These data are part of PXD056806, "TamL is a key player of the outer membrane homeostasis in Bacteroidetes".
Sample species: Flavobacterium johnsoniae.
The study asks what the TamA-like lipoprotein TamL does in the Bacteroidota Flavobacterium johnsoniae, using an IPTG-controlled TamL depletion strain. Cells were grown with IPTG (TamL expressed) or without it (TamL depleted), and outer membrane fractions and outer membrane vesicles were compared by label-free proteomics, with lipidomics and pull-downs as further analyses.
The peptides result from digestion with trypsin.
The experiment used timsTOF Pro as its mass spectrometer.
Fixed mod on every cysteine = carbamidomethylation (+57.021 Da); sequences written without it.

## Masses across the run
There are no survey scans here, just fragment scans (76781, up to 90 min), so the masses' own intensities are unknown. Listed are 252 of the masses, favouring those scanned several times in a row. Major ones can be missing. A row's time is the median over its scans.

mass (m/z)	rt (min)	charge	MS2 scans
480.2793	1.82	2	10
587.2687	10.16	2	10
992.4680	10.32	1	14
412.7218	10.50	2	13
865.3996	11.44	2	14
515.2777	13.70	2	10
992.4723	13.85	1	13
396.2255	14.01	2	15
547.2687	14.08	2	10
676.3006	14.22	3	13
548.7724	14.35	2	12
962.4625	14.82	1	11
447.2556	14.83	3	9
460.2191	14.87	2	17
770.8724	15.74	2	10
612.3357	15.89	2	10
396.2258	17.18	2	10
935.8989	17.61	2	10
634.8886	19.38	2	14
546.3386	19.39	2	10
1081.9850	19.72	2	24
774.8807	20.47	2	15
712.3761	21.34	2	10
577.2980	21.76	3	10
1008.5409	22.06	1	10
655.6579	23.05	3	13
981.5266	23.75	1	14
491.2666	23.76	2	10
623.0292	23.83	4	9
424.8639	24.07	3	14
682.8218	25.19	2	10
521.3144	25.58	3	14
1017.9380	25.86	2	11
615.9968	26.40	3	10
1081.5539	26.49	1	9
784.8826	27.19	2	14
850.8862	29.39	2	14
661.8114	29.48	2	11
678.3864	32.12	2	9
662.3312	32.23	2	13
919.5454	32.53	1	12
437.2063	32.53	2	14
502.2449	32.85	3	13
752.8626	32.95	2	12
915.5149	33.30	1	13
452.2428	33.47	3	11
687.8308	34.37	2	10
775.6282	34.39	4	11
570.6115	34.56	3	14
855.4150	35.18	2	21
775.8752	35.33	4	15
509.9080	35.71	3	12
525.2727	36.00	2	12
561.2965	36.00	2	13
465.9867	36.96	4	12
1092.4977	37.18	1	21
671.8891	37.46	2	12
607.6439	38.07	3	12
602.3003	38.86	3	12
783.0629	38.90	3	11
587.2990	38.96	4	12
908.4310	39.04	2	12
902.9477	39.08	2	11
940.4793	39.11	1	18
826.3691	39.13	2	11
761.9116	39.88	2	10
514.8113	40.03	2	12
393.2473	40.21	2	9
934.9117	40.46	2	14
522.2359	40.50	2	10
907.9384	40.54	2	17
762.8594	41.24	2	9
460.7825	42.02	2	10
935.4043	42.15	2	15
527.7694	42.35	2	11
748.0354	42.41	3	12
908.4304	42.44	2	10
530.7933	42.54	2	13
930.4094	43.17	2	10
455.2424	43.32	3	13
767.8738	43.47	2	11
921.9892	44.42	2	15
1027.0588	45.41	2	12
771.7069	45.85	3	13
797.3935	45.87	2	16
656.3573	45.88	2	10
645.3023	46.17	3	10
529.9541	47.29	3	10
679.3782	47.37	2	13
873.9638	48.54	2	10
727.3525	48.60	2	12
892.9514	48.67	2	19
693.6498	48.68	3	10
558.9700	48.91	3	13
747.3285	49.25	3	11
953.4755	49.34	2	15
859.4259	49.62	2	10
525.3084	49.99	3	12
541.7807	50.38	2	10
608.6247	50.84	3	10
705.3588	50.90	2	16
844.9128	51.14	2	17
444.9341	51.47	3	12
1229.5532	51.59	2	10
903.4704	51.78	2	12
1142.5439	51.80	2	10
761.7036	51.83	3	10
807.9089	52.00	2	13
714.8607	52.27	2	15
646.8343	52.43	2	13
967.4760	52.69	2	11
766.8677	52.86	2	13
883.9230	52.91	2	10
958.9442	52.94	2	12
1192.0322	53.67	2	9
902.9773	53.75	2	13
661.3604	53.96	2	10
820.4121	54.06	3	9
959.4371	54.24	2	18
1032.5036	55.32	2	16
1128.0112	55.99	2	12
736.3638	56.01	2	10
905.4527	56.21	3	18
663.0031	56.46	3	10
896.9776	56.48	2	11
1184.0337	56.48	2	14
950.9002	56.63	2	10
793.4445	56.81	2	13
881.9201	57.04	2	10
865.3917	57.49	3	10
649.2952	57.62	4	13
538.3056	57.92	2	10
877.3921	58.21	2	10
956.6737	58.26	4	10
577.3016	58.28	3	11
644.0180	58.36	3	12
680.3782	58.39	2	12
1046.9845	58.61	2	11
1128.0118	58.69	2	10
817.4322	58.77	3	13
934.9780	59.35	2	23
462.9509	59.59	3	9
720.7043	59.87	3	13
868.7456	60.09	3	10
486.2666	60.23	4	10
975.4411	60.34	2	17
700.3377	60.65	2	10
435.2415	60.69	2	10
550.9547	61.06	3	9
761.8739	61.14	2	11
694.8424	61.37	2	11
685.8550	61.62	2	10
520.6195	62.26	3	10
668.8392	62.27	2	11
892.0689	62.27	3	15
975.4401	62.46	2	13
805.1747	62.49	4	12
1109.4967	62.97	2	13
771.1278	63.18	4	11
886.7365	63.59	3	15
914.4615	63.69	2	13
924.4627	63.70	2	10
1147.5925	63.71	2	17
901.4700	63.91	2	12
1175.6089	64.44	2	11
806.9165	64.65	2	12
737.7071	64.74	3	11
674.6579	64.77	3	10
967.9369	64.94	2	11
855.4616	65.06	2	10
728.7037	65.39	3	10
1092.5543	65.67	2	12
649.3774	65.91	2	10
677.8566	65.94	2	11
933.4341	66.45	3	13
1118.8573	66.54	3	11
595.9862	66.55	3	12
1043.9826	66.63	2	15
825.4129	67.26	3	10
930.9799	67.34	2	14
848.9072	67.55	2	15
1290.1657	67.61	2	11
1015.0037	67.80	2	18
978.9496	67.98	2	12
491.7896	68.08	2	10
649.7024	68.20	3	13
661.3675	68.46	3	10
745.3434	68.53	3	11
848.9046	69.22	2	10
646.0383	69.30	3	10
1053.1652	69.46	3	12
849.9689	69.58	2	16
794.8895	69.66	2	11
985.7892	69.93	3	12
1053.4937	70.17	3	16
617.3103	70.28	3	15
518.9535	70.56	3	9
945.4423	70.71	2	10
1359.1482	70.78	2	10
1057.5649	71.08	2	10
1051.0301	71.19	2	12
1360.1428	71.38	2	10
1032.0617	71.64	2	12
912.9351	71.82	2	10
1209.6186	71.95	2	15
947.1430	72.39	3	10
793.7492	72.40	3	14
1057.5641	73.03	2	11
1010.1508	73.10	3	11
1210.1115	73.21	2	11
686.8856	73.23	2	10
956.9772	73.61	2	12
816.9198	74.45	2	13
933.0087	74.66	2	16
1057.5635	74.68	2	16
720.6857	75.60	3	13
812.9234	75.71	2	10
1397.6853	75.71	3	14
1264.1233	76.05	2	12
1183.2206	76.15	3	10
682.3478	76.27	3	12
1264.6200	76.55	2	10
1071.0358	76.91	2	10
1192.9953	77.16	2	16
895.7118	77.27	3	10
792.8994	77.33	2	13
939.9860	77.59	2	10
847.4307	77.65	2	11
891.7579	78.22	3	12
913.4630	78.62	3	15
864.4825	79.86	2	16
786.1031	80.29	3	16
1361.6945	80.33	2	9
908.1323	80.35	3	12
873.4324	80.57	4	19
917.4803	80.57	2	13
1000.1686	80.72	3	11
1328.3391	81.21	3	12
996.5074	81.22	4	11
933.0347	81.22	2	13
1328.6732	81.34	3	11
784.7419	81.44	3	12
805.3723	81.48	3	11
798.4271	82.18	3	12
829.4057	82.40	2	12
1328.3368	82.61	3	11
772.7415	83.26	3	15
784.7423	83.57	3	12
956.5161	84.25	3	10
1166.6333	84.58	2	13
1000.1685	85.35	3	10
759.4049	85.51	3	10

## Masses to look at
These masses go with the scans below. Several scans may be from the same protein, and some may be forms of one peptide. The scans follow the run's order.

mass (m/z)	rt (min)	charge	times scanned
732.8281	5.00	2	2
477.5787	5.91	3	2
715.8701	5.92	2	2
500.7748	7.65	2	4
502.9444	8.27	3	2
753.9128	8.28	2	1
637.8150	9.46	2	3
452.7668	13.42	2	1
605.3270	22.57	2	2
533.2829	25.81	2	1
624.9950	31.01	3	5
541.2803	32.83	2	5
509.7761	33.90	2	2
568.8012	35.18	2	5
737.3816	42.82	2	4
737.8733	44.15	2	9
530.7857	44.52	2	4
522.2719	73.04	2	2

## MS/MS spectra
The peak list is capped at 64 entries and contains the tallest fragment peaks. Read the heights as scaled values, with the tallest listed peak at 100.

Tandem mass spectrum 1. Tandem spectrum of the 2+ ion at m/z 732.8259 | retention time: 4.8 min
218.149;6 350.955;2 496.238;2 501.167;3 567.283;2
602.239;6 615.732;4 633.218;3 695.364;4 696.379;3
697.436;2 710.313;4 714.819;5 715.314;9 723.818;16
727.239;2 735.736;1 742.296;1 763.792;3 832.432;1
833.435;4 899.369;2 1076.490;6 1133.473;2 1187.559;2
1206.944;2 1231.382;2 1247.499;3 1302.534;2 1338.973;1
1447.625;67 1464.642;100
Proposed sequence: QMEEDHKAYDAK (0.99)
From: LTXXQ motif family protein (Fjoh_1915, A5FIM4)
Identified fragments:
mz,ion
218.149,y2 +AK
496.238,y4 +YD
567.283,y5 +A
695.364,y6 +K
832.432,y7 +H
1076.490,y9 +ED
633.218,b5
1247.499,b10
501.167,b4-NH3
615.732,b10-NH3++
723.818,parent-H2O++
1464.642,parent

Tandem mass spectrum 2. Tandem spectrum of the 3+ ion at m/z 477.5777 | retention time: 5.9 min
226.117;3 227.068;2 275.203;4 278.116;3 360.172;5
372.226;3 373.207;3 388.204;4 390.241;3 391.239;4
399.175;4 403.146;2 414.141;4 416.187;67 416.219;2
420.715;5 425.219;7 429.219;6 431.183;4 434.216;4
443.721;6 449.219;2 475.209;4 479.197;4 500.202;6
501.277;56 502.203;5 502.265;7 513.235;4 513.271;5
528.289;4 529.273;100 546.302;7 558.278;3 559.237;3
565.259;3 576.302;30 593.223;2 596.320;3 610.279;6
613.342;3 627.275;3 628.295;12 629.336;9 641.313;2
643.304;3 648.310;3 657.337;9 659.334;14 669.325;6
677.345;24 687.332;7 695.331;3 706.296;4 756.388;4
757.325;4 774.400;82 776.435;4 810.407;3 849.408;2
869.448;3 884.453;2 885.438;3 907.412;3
Proposed sequence: RDSGIQPTDADKK (0.99)
From: LTXXQ motif family protein (Fjoh_1915, A5FIM4)
Identified fragments:
mz,ion
275.203,y2 +KK
390.241,y3 +D
576.302,y5 +DA
677.345,y6 +T
774.400,y7 +P
416.187,b4
529.273,b5 +I
657.337,b6 +Q
372.226,y3-H2O
373.207,y3-NH3
558.278,y5-H2O
659.334,y6-H2O
756.388,y7-H2O
884.453,y8-H2O
885.438,y8-NH3
501.277,a5
629.336,a6
403.146,int(TDAD)
500.202,int(PTDAD)
628.295,int(PTDADK)

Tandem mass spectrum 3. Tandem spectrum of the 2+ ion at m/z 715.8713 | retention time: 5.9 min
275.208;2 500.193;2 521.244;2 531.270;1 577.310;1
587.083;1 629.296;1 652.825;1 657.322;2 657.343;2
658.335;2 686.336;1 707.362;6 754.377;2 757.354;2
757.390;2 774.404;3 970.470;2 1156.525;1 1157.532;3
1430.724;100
The same neutral mass as scan 2, at another charge and at about the same time. The peaks in common include that scan's b6, y2 and y7.
Proposed sequence: RDSGIQPTDADKK (0.90)
From: LTXXQ motif family protein (Fjoh_1915, A5FIM4)
Identified fragments:
mz,ion
275.208,y2 +KK
774.404,y7
657.322,b6
754.377,b7 +P
970.470,b9 +TD
521.244,b10++ +A
1156.525,b11 +D
629.296,y12-NH3++
707.362,parent-NH3++
1430.724,parent

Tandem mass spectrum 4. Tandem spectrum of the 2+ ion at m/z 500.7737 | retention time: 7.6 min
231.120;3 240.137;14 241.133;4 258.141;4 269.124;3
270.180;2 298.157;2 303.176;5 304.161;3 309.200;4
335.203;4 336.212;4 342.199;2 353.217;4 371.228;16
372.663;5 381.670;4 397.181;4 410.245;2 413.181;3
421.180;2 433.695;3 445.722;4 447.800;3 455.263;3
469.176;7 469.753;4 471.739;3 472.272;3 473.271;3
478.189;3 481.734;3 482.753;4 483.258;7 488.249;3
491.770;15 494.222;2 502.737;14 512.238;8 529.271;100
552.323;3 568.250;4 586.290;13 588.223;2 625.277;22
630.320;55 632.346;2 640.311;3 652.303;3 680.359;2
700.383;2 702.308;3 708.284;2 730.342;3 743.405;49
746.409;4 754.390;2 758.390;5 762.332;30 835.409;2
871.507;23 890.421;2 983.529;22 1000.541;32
Proposed sequence: EKLTPEQR (0.99)
From: LTXXQ motif family protein (Fjoh_1915, A5FIM4)
Identified fragments:
mz,ion
303.176,y2 +QR
529.271,y4 +PE
630.320,y5 +T
743.405,y6 +L
871.507,y7 +K
258.141,b2 +EK
371.228,b3 +L
472.272,b4 +T
512.238,y4-NH3
240.137,b2-H2O
353.217,b3-H2O
680.359,b6-H2O
491.770,parent-H2O++
1000.541,parent

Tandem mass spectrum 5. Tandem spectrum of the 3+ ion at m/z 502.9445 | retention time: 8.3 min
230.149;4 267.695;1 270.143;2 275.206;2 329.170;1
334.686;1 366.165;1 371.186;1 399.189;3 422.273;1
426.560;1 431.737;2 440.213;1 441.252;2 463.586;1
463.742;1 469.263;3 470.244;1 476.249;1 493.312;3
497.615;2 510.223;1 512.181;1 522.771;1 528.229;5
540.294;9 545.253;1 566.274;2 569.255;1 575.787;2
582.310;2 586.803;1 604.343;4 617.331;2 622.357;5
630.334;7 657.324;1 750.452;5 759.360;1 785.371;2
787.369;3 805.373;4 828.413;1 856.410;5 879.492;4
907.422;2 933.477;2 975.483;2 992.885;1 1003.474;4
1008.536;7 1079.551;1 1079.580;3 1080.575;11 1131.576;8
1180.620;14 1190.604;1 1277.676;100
Proposed sequence: TKPTAEEKEAFKK (0.99)
From: LTXXQ motif family protein (Fjoh_1915, A5FIM4)
Identified fragments:
mz,ion
275.206,y2 +KK
422.273,y3 +F
493.312,y4 +A
622.357,y5 +E
750.452,y6 +K
879.492,y7 +E
1008.536,y8 +E
1079.580,y9 +A
540.294,y9++
1180.620,y10 +T
1277.676,y11 +P
426.560,y11+++
469.263,y12+++ +K
230.149,b2 +TK
604.343,y5-H2O
431.737,y7-NH3++
582.310,y10-NH3++
630.334,y11-H2O++
270.143,int(PTA)
399.189,int(PTAE)
476.249,int(KEAF)
528.229,int(PTAEE)

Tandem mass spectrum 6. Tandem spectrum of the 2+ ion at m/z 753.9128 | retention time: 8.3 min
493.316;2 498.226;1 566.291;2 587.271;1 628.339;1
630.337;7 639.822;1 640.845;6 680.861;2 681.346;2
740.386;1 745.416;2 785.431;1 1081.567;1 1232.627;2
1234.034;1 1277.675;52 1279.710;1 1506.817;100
Proposed sequence: TKPTAEEKEAFKK (0.90)
From: LTXXQ motif family protein (Fjoh_1915, A5FIM4)
Identified fragments:
mz,ion
493.316,y4
1277.675,y11
628.339,b6
1232.627,b11
680.861,b12++ +K
630.337,y11-H2O++
745.416,parent-NH3++
1506.817,parent

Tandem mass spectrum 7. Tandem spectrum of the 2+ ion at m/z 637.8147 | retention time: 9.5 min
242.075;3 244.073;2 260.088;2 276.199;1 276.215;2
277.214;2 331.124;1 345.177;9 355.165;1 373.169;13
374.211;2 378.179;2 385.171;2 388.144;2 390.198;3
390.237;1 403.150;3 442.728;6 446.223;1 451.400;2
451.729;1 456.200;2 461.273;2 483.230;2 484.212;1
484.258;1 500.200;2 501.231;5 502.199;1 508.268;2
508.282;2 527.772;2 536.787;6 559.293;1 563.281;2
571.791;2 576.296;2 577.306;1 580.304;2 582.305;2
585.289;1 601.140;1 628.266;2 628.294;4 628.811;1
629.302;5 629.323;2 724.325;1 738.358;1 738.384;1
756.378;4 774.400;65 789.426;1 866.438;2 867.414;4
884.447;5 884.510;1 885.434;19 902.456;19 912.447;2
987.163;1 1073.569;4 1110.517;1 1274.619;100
Compared with scan 2, the neutral mass is about 156.10 Da lighter. Recurring here: scan 2's y3, y5 and y7. Shifted by that mass: scan 2's b4 to 260.088 (b3 here), b5 to 373.169 (b4 here), b6 to 501.231 (b5 here).
Proposed sequence: DSGIQPTDADKK (0.99)
From: LTXXQ motif family protein (Fjoh_1915, A5FIM4)
Identified fragments:
mz,ion
390.237,y3 +DKK
461.273,y4 +A
576.296,y5 +D
774.400,y7 +PT
902.456,y8 +Q
451.729,y8++
508.268,y9++ +I
536.787,y10++ +G
580.304,y11++ +S
260.088,b3 +DSG
373.169,b4 +I
501.231,b5 +Q
756.378,y7-H2O
884.447,y8-H2O
885.434,y8-NH3
442.728,y8-H2O++
527.772,y10-H2O++
571.791,y11-NH3++
242.075,b3-H2O
355.165,b4-H2O
484.212,b5-NH3
1110.517,b11-H2O
345.177,a4
628.811,parent-H2O++
629.302,parent-NH3++
1274.619,parent
385.171,int(PTDA)
500.200,int(PTDAD)
628.294,int(PTDADK)

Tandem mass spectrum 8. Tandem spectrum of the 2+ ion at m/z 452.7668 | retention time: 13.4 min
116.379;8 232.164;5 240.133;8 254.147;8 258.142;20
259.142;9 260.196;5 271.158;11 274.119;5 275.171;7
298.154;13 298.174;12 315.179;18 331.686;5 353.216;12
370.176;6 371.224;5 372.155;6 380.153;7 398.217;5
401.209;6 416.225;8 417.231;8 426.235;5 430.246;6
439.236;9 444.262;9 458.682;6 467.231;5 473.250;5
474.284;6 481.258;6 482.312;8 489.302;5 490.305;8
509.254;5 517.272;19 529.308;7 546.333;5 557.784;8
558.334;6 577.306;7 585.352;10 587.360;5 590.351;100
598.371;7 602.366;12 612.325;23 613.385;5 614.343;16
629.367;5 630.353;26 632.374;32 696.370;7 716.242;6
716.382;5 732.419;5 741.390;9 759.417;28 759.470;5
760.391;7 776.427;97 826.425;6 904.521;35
Proposed sequence: KWTTIQK (0.99)
From: LTXXQ motif family protein (Fjoh_1915, A5FIM4)
Identified fragments:
mz,ion
275.171,y2 +QK
489.302,y4 +TI
590.351,y5 +T
776.427,y6 +W
315.179,b2 +KW
416.225,b3 +T
517.272,b4 +T
259.142,b4++
630.353,b5 +I
258.142,y2-NH3
371.224,y3-NH3
759.417,y6-NH3
298.154,b2-NH3
398.217,b3-H2O
741.390,b6-NH3
602.366,a5
904.521,parent

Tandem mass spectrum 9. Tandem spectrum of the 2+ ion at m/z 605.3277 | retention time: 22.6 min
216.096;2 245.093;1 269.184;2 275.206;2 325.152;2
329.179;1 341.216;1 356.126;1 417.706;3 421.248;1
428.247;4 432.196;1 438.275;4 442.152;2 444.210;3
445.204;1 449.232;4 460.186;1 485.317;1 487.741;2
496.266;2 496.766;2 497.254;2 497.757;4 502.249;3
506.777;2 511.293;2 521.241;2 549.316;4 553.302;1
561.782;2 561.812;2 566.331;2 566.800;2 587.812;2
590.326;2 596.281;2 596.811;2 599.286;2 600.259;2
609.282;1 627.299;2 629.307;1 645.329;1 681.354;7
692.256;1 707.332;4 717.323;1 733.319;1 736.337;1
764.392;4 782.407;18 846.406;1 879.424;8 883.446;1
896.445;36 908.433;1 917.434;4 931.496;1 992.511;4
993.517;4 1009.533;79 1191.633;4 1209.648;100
Proposed sequence: SILNTDQYKK (0.99)
From: LTXXQ motif family protein (Fjoh_1915, A5FIM4)
Identified fragments:
mz,ion
275.206,y2 +KK
438.275,y3 +Y
566.331,y4 +Q
681.354,y5 +D
782.407,y6 +T
896.445,y7 +N
1009.533,y8 +L
561.812,y9++ +I
428.247,b4
421.248,y3-NH3
764.392,y6-H2O
879.424,y7-NH3
992.511,y8-NH3
496.266,y8-H2O++
496.766,y8-NH3++
553.302,y9-NH3++
511.293,b5-H2O
627.299,b6-NH3
917.434,b8-H2O
596.811,parent-NH3++
1209.648,parent
216.096,int(NT)
341.216,int(ILN)
444.210,int(LNTD)
993.517,y8-NH3 iso1

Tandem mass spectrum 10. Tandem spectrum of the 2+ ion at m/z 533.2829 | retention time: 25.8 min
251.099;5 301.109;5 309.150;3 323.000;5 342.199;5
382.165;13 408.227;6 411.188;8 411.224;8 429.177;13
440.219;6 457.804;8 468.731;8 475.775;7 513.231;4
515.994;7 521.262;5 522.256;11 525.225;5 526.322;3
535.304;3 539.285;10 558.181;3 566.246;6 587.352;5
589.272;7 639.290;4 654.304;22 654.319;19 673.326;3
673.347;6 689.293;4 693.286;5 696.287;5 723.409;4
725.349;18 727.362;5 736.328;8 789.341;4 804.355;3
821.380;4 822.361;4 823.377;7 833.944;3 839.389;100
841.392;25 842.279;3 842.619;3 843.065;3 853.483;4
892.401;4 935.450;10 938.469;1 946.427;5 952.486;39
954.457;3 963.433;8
Proposed sequence: ILNADQYTK (0.99)
From: LTXXQ motif family protein (Fjoh_1915, A5FIM4)
Identified fragments:
mz,ion
411.224,y3 +YTK
539.285,y4 +Q
654.304,y5 +D
725.349,y6 +A
839.389,y7 +N
952.486,y8 +L
522.256,y4-NH3
821.380,y7-H2O
822.361,y7-NH3
411.188,y7-H2O++
935.450,y8-NH3

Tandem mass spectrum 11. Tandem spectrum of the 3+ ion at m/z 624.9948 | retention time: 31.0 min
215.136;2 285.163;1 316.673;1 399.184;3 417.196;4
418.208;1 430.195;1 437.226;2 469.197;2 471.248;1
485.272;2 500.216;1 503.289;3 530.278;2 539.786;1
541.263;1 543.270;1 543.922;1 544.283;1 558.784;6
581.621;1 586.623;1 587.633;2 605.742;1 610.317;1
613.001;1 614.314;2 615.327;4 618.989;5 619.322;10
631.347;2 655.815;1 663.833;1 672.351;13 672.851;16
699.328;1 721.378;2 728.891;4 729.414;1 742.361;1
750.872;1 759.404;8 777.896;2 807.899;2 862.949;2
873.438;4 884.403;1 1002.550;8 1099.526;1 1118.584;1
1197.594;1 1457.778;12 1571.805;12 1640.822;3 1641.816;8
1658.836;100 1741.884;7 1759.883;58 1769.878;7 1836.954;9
Proposed sequence: LTSDLNLDKNQQEQVK (0.99)
From: LTXXQ motif family protein (Fjoh_1915, A5FIM4)
Identified fragments:
mz,ion
503.289,y4
631.347,y5 +Q
759.404,y6 +Q
873.438,y7 +N
437.226,y7++
558.784,y9++ +DK
615.327,y10++ +L
672.351,y11++ +N
728.891,y12++ +L
1571.805,y13 +D
1658.836,y14 +S
1759.883,y15 +T
215.136,b2 +LT
417.196,b4 +SD
530.278,b5 +L
485.272,y4-H2O
614.314,y5-NH3
742.361,y6-NH3
1099.526,y9-NH3
663.833,y11-NH3++
777.896,y13-NH3++
1640.822,y14-H2O
1641.816,y14-NH3
1741.884,y15-H2O
399.184,b4-H2O
618.989,parent-H2O+++
619.322,parent-NH3+++
430.195,int(SDLN)
672.851,y11++ iso1

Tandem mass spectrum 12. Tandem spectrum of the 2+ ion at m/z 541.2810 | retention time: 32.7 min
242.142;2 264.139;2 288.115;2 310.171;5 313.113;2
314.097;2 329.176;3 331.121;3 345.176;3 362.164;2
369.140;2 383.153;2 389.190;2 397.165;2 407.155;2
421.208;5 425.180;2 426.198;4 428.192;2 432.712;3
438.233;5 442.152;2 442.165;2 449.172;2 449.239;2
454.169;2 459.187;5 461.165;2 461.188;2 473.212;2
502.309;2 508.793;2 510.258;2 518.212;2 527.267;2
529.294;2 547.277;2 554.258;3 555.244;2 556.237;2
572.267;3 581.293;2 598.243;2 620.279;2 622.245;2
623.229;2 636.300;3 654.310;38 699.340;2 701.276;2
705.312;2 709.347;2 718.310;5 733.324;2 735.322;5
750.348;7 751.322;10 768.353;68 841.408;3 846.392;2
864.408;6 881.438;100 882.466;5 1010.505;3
Against scan 9, the neutral mass is about 128.09 Da lighter. Shifted by that mass: that scan's y4 to 438.233 (y3 here), y6 to 654.310 (y5 here), y7 to 768.353 (y6 here), y8 to 881.438 (y7 here).
Proposed sequence: SILNTDQYK (0.99)
From: LTXXQ motif family protein (Fjoh_1915, A5FIM4)
Identified fragments:
mz,ion
310.171,y2 +YK
438.233,y3 +Q
654.310,y5 +TD
768.353,y6 +N
881.438,y7 +L
529.294,b5
421.208,y3-NH3
636.300,y5-H2O
750.348,y6-H2O
751.322,y6-NH3
864.408,y7-NH3
432.712,y7-NH3++
407.155,int(DQY)

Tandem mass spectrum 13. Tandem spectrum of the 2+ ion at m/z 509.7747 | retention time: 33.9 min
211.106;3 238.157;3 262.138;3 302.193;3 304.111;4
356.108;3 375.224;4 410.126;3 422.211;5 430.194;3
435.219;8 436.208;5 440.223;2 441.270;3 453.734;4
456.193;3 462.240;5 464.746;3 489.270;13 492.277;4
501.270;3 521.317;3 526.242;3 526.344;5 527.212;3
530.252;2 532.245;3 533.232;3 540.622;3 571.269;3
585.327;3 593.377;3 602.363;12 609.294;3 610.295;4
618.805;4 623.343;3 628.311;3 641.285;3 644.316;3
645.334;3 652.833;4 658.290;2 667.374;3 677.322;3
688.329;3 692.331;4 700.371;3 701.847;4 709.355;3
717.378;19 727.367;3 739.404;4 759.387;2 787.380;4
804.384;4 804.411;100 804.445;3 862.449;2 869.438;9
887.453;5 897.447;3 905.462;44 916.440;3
Against scan 11, the neutral mass is about 854.43 Da lighter. Shifted by that mass: scan 11's y13 to 717.378 (y6 here), y14 to 804.411 (y7 here), y15 to 905.462 (y8 here).
Proposed sequence: LTSDLNLDK (0.99)
From: LTXXQ motif family protein (Fjoh_1915, A5FIM4)
Identified fragments:
mz,ion
262.138,y2 +DK
375.224,y3 +L
489.270,y4 +N
717.378,y6 +DL
804.411,y7 +S
905.462,y8 +T
644.316,b6
585.327,y5-NH3
787.380,y7-NH3
887.453,y8-H2O
739.404,b7-H2O
501.270,parent-NH3++
430.194,int(SDLN)

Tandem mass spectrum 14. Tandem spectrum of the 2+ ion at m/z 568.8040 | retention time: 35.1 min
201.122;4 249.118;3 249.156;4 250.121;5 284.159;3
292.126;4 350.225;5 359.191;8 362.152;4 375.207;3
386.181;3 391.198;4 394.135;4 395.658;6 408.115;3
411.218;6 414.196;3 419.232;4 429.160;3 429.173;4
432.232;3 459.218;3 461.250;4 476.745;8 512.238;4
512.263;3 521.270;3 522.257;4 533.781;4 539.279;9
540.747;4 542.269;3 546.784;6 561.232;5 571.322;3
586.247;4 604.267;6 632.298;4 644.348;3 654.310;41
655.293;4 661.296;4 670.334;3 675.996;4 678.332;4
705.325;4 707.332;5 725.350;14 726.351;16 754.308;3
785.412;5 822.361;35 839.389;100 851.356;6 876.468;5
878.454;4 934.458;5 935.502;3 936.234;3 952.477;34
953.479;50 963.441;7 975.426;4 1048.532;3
Relative to scan 10, this peptide measures about 71.04 Da heavier. Shared peaks include that scan's y3, y4, y5, y6, y7 and y8.
Proposed sequence: AILNADQYTK (0.99)
From: LTXXQ motif family protein (Fjoh_1915, A5FIM4)
Identified fragments:
mz,ion
411.218,y3 +YTK
539.279,y4 +Q
654.310,y5 +D
725.350,y6 +A
839.389,y7 +N
952.477,y8 +L
476.745,y8++
521.270,y4-H2O
522.257,y4-NH3
707.332,y6-H2O
822.361,y7-NH3
934.458,y8-H2O
1048.532,y9-NH3
414.196,int(LNAD)
429.173,int(NADQ)

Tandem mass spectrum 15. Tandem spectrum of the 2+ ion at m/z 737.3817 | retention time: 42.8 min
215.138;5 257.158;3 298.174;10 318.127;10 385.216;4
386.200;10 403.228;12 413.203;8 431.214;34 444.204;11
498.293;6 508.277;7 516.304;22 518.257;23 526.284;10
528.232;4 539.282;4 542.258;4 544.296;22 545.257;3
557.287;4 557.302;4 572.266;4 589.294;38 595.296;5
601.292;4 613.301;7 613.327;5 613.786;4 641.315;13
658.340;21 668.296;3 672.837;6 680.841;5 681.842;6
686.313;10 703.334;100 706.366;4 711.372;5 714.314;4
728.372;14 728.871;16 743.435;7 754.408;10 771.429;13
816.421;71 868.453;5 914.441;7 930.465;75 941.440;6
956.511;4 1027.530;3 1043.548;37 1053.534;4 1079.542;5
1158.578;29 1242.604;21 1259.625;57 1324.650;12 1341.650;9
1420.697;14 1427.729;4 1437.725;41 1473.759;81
Proposed sequence: LTTDLNLNADQQK (0.99)
From: LTXXQ motif family protein (Fjoh_1915, A5FIM4)
Identified fragments:
mz,ion
403.228,y3 +QQK
518.257,y4 +D
589.294,y5 +A
703.334,y6 +N
816.421,y7 +L
930.465,y8 +N
1043.548,y9 +L
1158.578,y10 +D
1259.625,y11 +T
680.841,y12++ +T
215.138,b2 +LT
431.214,b4 +TD
544.296,b5 +L
658.340,b6 +N
771.429,b7 +L
956.511,b9 +NA
386.200,y3-NH3
572.266,y5-NH3
686.313,y6-NH3
1242.604,y11-NH3
298.174,b3-H2O
413.203,b4-H2O
526.284,b5-H2O
641.315,b6-NH3
754.408,b7-NH3
1053.534,b10-H2O
516.304,a5
743.435,a7
728.372,parent-H2O++
728.871,parent-NH3++
1473.759,parent
318.127,int(TTD)

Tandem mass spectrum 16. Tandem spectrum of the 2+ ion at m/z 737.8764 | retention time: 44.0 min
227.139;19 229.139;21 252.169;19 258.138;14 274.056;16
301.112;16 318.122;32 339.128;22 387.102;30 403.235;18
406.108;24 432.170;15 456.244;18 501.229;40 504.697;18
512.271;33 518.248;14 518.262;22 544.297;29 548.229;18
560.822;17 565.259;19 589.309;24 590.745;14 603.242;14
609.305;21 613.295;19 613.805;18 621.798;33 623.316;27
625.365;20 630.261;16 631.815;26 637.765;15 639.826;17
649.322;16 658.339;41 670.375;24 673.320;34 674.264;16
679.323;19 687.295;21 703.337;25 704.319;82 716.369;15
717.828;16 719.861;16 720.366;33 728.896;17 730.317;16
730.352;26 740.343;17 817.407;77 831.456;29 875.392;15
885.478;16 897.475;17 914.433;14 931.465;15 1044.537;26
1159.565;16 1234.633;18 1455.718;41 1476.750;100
Relative to scan 15, this peptide measures about 0.99 Da heavier. Shared peaks include that scan's b5, b6, y3 and y4. Moved by the same mass: scan 15's y6 to 704.319, y7 to 817.407, y8 to 931.465, y9 to 1044.537, y10 to 1159.565.
Proposed sequence: LTTDLNLN(+0.98)ADQQK (0.75) / LTTDLNLNADQQ(+0.98)K (0.05) / other (0.20)
Too few site-determining ions to place the modification firmly.
From: LTXXQ motif family protein (Fjoh_1915, A5FIM4), if the peptide is right
Identified fragments, taking the likeliest candidate:
mz,ion
403.235,y3 +QQK
518.262,y4 +D
704.319,y6 +N(+0.98)A
817.407,y7 +L
931.465,y8 +N
1044.537,y9 +L
1159.565,y10 +D
544.297,b5
658.339,b6 +N
501.229,y4-NH3
687.295,y6-NH3
914.433,y8-NH3
621.798,y11-H2O++

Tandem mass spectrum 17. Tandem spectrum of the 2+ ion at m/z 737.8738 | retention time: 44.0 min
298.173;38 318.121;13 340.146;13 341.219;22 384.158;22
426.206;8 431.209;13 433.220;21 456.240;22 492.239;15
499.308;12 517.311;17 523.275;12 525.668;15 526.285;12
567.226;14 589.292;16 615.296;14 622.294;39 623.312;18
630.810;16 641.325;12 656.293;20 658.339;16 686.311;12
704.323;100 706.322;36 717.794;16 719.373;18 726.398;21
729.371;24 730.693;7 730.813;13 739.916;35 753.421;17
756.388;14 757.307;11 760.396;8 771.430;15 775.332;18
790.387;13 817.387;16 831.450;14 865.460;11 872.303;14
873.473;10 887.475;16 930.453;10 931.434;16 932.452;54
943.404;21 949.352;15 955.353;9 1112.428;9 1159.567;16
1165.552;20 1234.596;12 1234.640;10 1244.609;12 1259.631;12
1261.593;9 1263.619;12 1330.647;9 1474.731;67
Compared with scan 15, the neutral mass is about 0.98 Da heavier. The peaks in common include scan 15's b4, b6, b7 and y5. Shifted by that mass: that scan's y6 to 704.323, y8 to 931.434, y10 to 1159.567.
Proposed sequence: LTTDLNLN(+0.98)ADQQK (0.90)
From: LTXXQ motif family protein (Fjoh_1915, A5FIM4)
Identified fragments:
mz,ion
589.292,y5
704.323,y6 +N(+0.98)
931.434,y8 +NL
1159.567,y10 +DL
630.810,y11++ +T
431.209,b4
658.339,b6 +LN
771.430,b7 +L
686.311,y6-H2O
622.294,y11-NH3++
298.173,b3-H2O
526.285,b5-H2O
641.325,b6-NH3
753.421,b7-H2O
729.371,parent-NH3++
1474.731,parent
341.219,int(LNL)

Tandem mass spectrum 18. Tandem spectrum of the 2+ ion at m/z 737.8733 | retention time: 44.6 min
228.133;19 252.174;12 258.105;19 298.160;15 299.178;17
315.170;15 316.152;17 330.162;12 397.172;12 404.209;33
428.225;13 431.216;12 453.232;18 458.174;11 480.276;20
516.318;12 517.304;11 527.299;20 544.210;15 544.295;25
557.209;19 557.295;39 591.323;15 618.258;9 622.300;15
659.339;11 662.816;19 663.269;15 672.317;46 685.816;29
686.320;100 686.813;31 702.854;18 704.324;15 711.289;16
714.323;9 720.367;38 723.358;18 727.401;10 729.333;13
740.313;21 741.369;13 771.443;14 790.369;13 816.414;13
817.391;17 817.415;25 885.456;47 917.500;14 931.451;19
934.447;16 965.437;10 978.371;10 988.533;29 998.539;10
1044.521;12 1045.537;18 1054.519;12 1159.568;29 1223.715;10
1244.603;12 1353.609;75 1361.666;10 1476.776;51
Same precursor as scan 17. A modification may sit on another residue here, which would move the fragments between the two sites. The peaks in common include scan 17's b4, y6, y8 and y10.
Proposed sequence: LTTDLNLNADQQ(+0.98)K (0.50) / LTTDLNLNADQ(+0.98)QK (0.35) / LTTDLNLN(+0.98)ADQQK (0.10)
Too few site-determining ions to place the modification firmly.
From: LTXXQ motif family protein (Fjoh_1915, A5FIM4)
Identified fragments, taking the likeliest candidate:
mz,ion
404.209,y3 +QQ(+0.98)K
704.324,y6 +NAD
817.415,y7 +L
931.451,y8 +N
1044.521,y9 +L
1159.568,y10 +D
1361.666,y12 +TT
431.216,b4
544.295,b5 +L
885.456,b8 +NLN
686.320,y6-H2O
622.300,y11-NH3++
672.317,y12-H2O++
1054.519,b10-NH3

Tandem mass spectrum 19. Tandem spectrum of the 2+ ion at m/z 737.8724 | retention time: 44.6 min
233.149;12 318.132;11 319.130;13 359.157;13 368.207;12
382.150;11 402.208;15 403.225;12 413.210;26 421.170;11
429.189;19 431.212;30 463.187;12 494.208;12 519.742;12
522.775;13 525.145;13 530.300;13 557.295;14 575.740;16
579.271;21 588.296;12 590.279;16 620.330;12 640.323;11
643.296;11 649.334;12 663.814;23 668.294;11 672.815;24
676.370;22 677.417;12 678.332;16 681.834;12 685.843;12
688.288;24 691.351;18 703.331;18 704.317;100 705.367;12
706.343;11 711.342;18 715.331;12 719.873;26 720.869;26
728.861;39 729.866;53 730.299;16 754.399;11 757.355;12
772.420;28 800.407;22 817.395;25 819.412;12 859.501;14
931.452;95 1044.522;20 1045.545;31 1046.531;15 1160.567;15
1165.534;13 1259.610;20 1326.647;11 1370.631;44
Proposed sequence: LTTDLNLNADQQ(+0.98)K (0.30) / LTTDLNLNADQ(+0.98)QK (0.20) / LTTDLNLN(+0.98)ADQQK (0.15) / other (0.35)
Too few site-determining ions to place the modification firmly.
From: LTXXQ motif family protein (Fjoh_1915, A5FIM4), if the peptide is right
Identified fragments, taking the likeliest candidate:
mz,ion
590.279,y5
704.317,y6 +N
817.395,y7 +L
931.452,y8 +N
1044.522,y9 +L
522.775,y9++
431.212,b4
672.815,y12-NH3++
413.210,b4-H2O
640.323,b6-H2O
754.399,b7-NH3
728.861,parent-H2O++

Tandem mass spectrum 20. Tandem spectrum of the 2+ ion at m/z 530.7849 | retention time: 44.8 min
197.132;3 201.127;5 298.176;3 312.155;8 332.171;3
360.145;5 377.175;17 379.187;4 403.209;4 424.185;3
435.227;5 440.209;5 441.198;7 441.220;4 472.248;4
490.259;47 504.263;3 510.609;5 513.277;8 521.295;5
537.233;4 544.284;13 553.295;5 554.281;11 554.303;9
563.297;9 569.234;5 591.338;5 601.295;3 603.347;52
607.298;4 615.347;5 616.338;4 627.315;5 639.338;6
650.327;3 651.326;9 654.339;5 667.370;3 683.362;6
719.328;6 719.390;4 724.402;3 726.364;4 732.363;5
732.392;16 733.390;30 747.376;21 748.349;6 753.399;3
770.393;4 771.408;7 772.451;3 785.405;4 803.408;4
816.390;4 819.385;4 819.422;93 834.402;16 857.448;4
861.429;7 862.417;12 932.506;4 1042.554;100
Proposed sequence: QISELLSDR (0.99)
From: LTXXQ motif family protein (Fjoh_1915, A5FIM4)
Identified fragments:
mz,ion
377.175,y3 +SDR
490.259,y4 +L
603.347,y5 +L
732.392,y6 +E
819.422,y7 +S
932.506,y8 +I
472.248,y4-H2O
312.155,b3-NH3
440.209,b4-H2O
441.198,b4-NH3
553.295,b5-H2O
554.281,b5-NH3
667.370,b6-NH3

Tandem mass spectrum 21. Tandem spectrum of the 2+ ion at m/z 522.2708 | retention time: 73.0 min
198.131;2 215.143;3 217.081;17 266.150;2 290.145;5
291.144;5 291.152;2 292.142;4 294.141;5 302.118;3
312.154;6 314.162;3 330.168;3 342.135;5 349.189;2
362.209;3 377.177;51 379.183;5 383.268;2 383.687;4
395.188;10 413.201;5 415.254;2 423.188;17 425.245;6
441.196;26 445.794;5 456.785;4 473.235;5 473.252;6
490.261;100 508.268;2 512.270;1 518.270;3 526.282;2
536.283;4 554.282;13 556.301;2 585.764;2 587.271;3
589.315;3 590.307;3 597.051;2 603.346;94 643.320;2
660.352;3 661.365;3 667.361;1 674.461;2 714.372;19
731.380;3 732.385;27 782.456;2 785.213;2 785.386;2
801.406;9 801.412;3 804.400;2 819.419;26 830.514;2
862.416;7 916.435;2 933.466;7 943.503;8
Against scan 20, the neutral mass is about 17.03 Da lighter. The peaks in common include scan 20's y3, y4, y5, y6 and y7.
Proposed sequence: (-17.03)-QISELLSDR (0.99)
From: LTXXQ motif family protein (Fjoh_1915, A5FIM4)
Identified fragments:
mz,ion
290.145,y2 +DR
377.177,y3 +S
490.261,y4 +L
603.346,y5 +L
732.385,y6 +E
819.419,y7 +S
312.154,b3 +(-17.03)-QIS
441.196,b4 +E
554.282,b5 +L
667.361,b6 +L
473.235,y4-NH3
714.372,y6-H2O
801.412,y7-H2O
294.141,b3-H2O
423.188,b4-H2O
413.201,a4
217.081,int(SE)
330.168,int(ISE)

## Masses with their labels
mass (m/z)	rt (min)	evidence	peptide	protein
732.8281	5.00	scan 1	QMEEDHKAYDAK	LTXXQ motif family protein (A5FIM4)
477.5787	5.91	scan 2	RDSGIQPTDADKK	LTXXQ motif family protein (A5FIM4)
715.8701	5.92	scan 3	RDSGIQPTDADKK	LTXXQ motif family protein (A5FIM4)
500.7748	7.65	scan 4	EKLTPEQR	LTXXQ motif family protein (A5FIM4)
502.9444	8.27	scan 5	TKPTAEEKEAFKK	LTXXQ motif family protein (A5FIM4)
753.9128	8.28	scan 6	TKPTAEEKEAFKK	LTXXQ motif family protein (A5FIM4)
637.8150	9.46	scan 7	DSGIQPTDADKK	LTXXQ motif family protein (A5FIM4)
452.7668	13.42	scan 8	KWTTIQK	LTXXQ motif family protein (A5FIM4)
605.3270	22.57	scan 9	SILNTDQYKK	LTXXQ motif family protein (A5FIM4)
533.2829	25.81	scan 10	ILNADQYTK	LTXXQ motif family protein (A5FIM4)
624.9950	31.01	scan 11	LTSDLNLDKNQQEQVK	LTXXQ motif family protein (A5FIM4)
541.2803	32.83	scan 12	SILNTDQYK	LTXXQ motif family protein (A5FIM4)
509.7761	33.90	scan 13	LTSDLNLDK	LTXXQ motif family protein (A5FIM4)
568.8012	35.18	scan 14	AILNADQYTK	LTXXQ motif family protein (A5FIM4)
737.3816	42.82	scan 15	LTTDLNLNADQQK	LTXXQ motif family protein (A5FIM4)
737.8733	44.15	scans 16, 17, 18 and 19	LTTDLNLN(+0.98)ADQQK	LTXXQ motif family protein (A5FIM4)
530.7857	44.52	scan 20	QISELLSDR	LTXXQ motif family protein (A5FIM4)
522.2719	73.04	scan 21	(-17.03)-QISELLSDR	LTXXQ motif family protein (A5FIM4)

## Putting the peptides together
- Scans 1, 2, 3, 4, 5, 6, 7, 8, 9, 10, 11, 12, 13, 14, 15, 17, 18, 20 and 21: 14 peptides of LTXXQ motif family protein (Fjoh_1915, A5FIM4). These scans cover residues 31-38, 46-61, 83-95, 110-119, 152-173, 185-197, 202-213 and 216-231 of its 245 residues. Scans 16 and 19 may belong here too.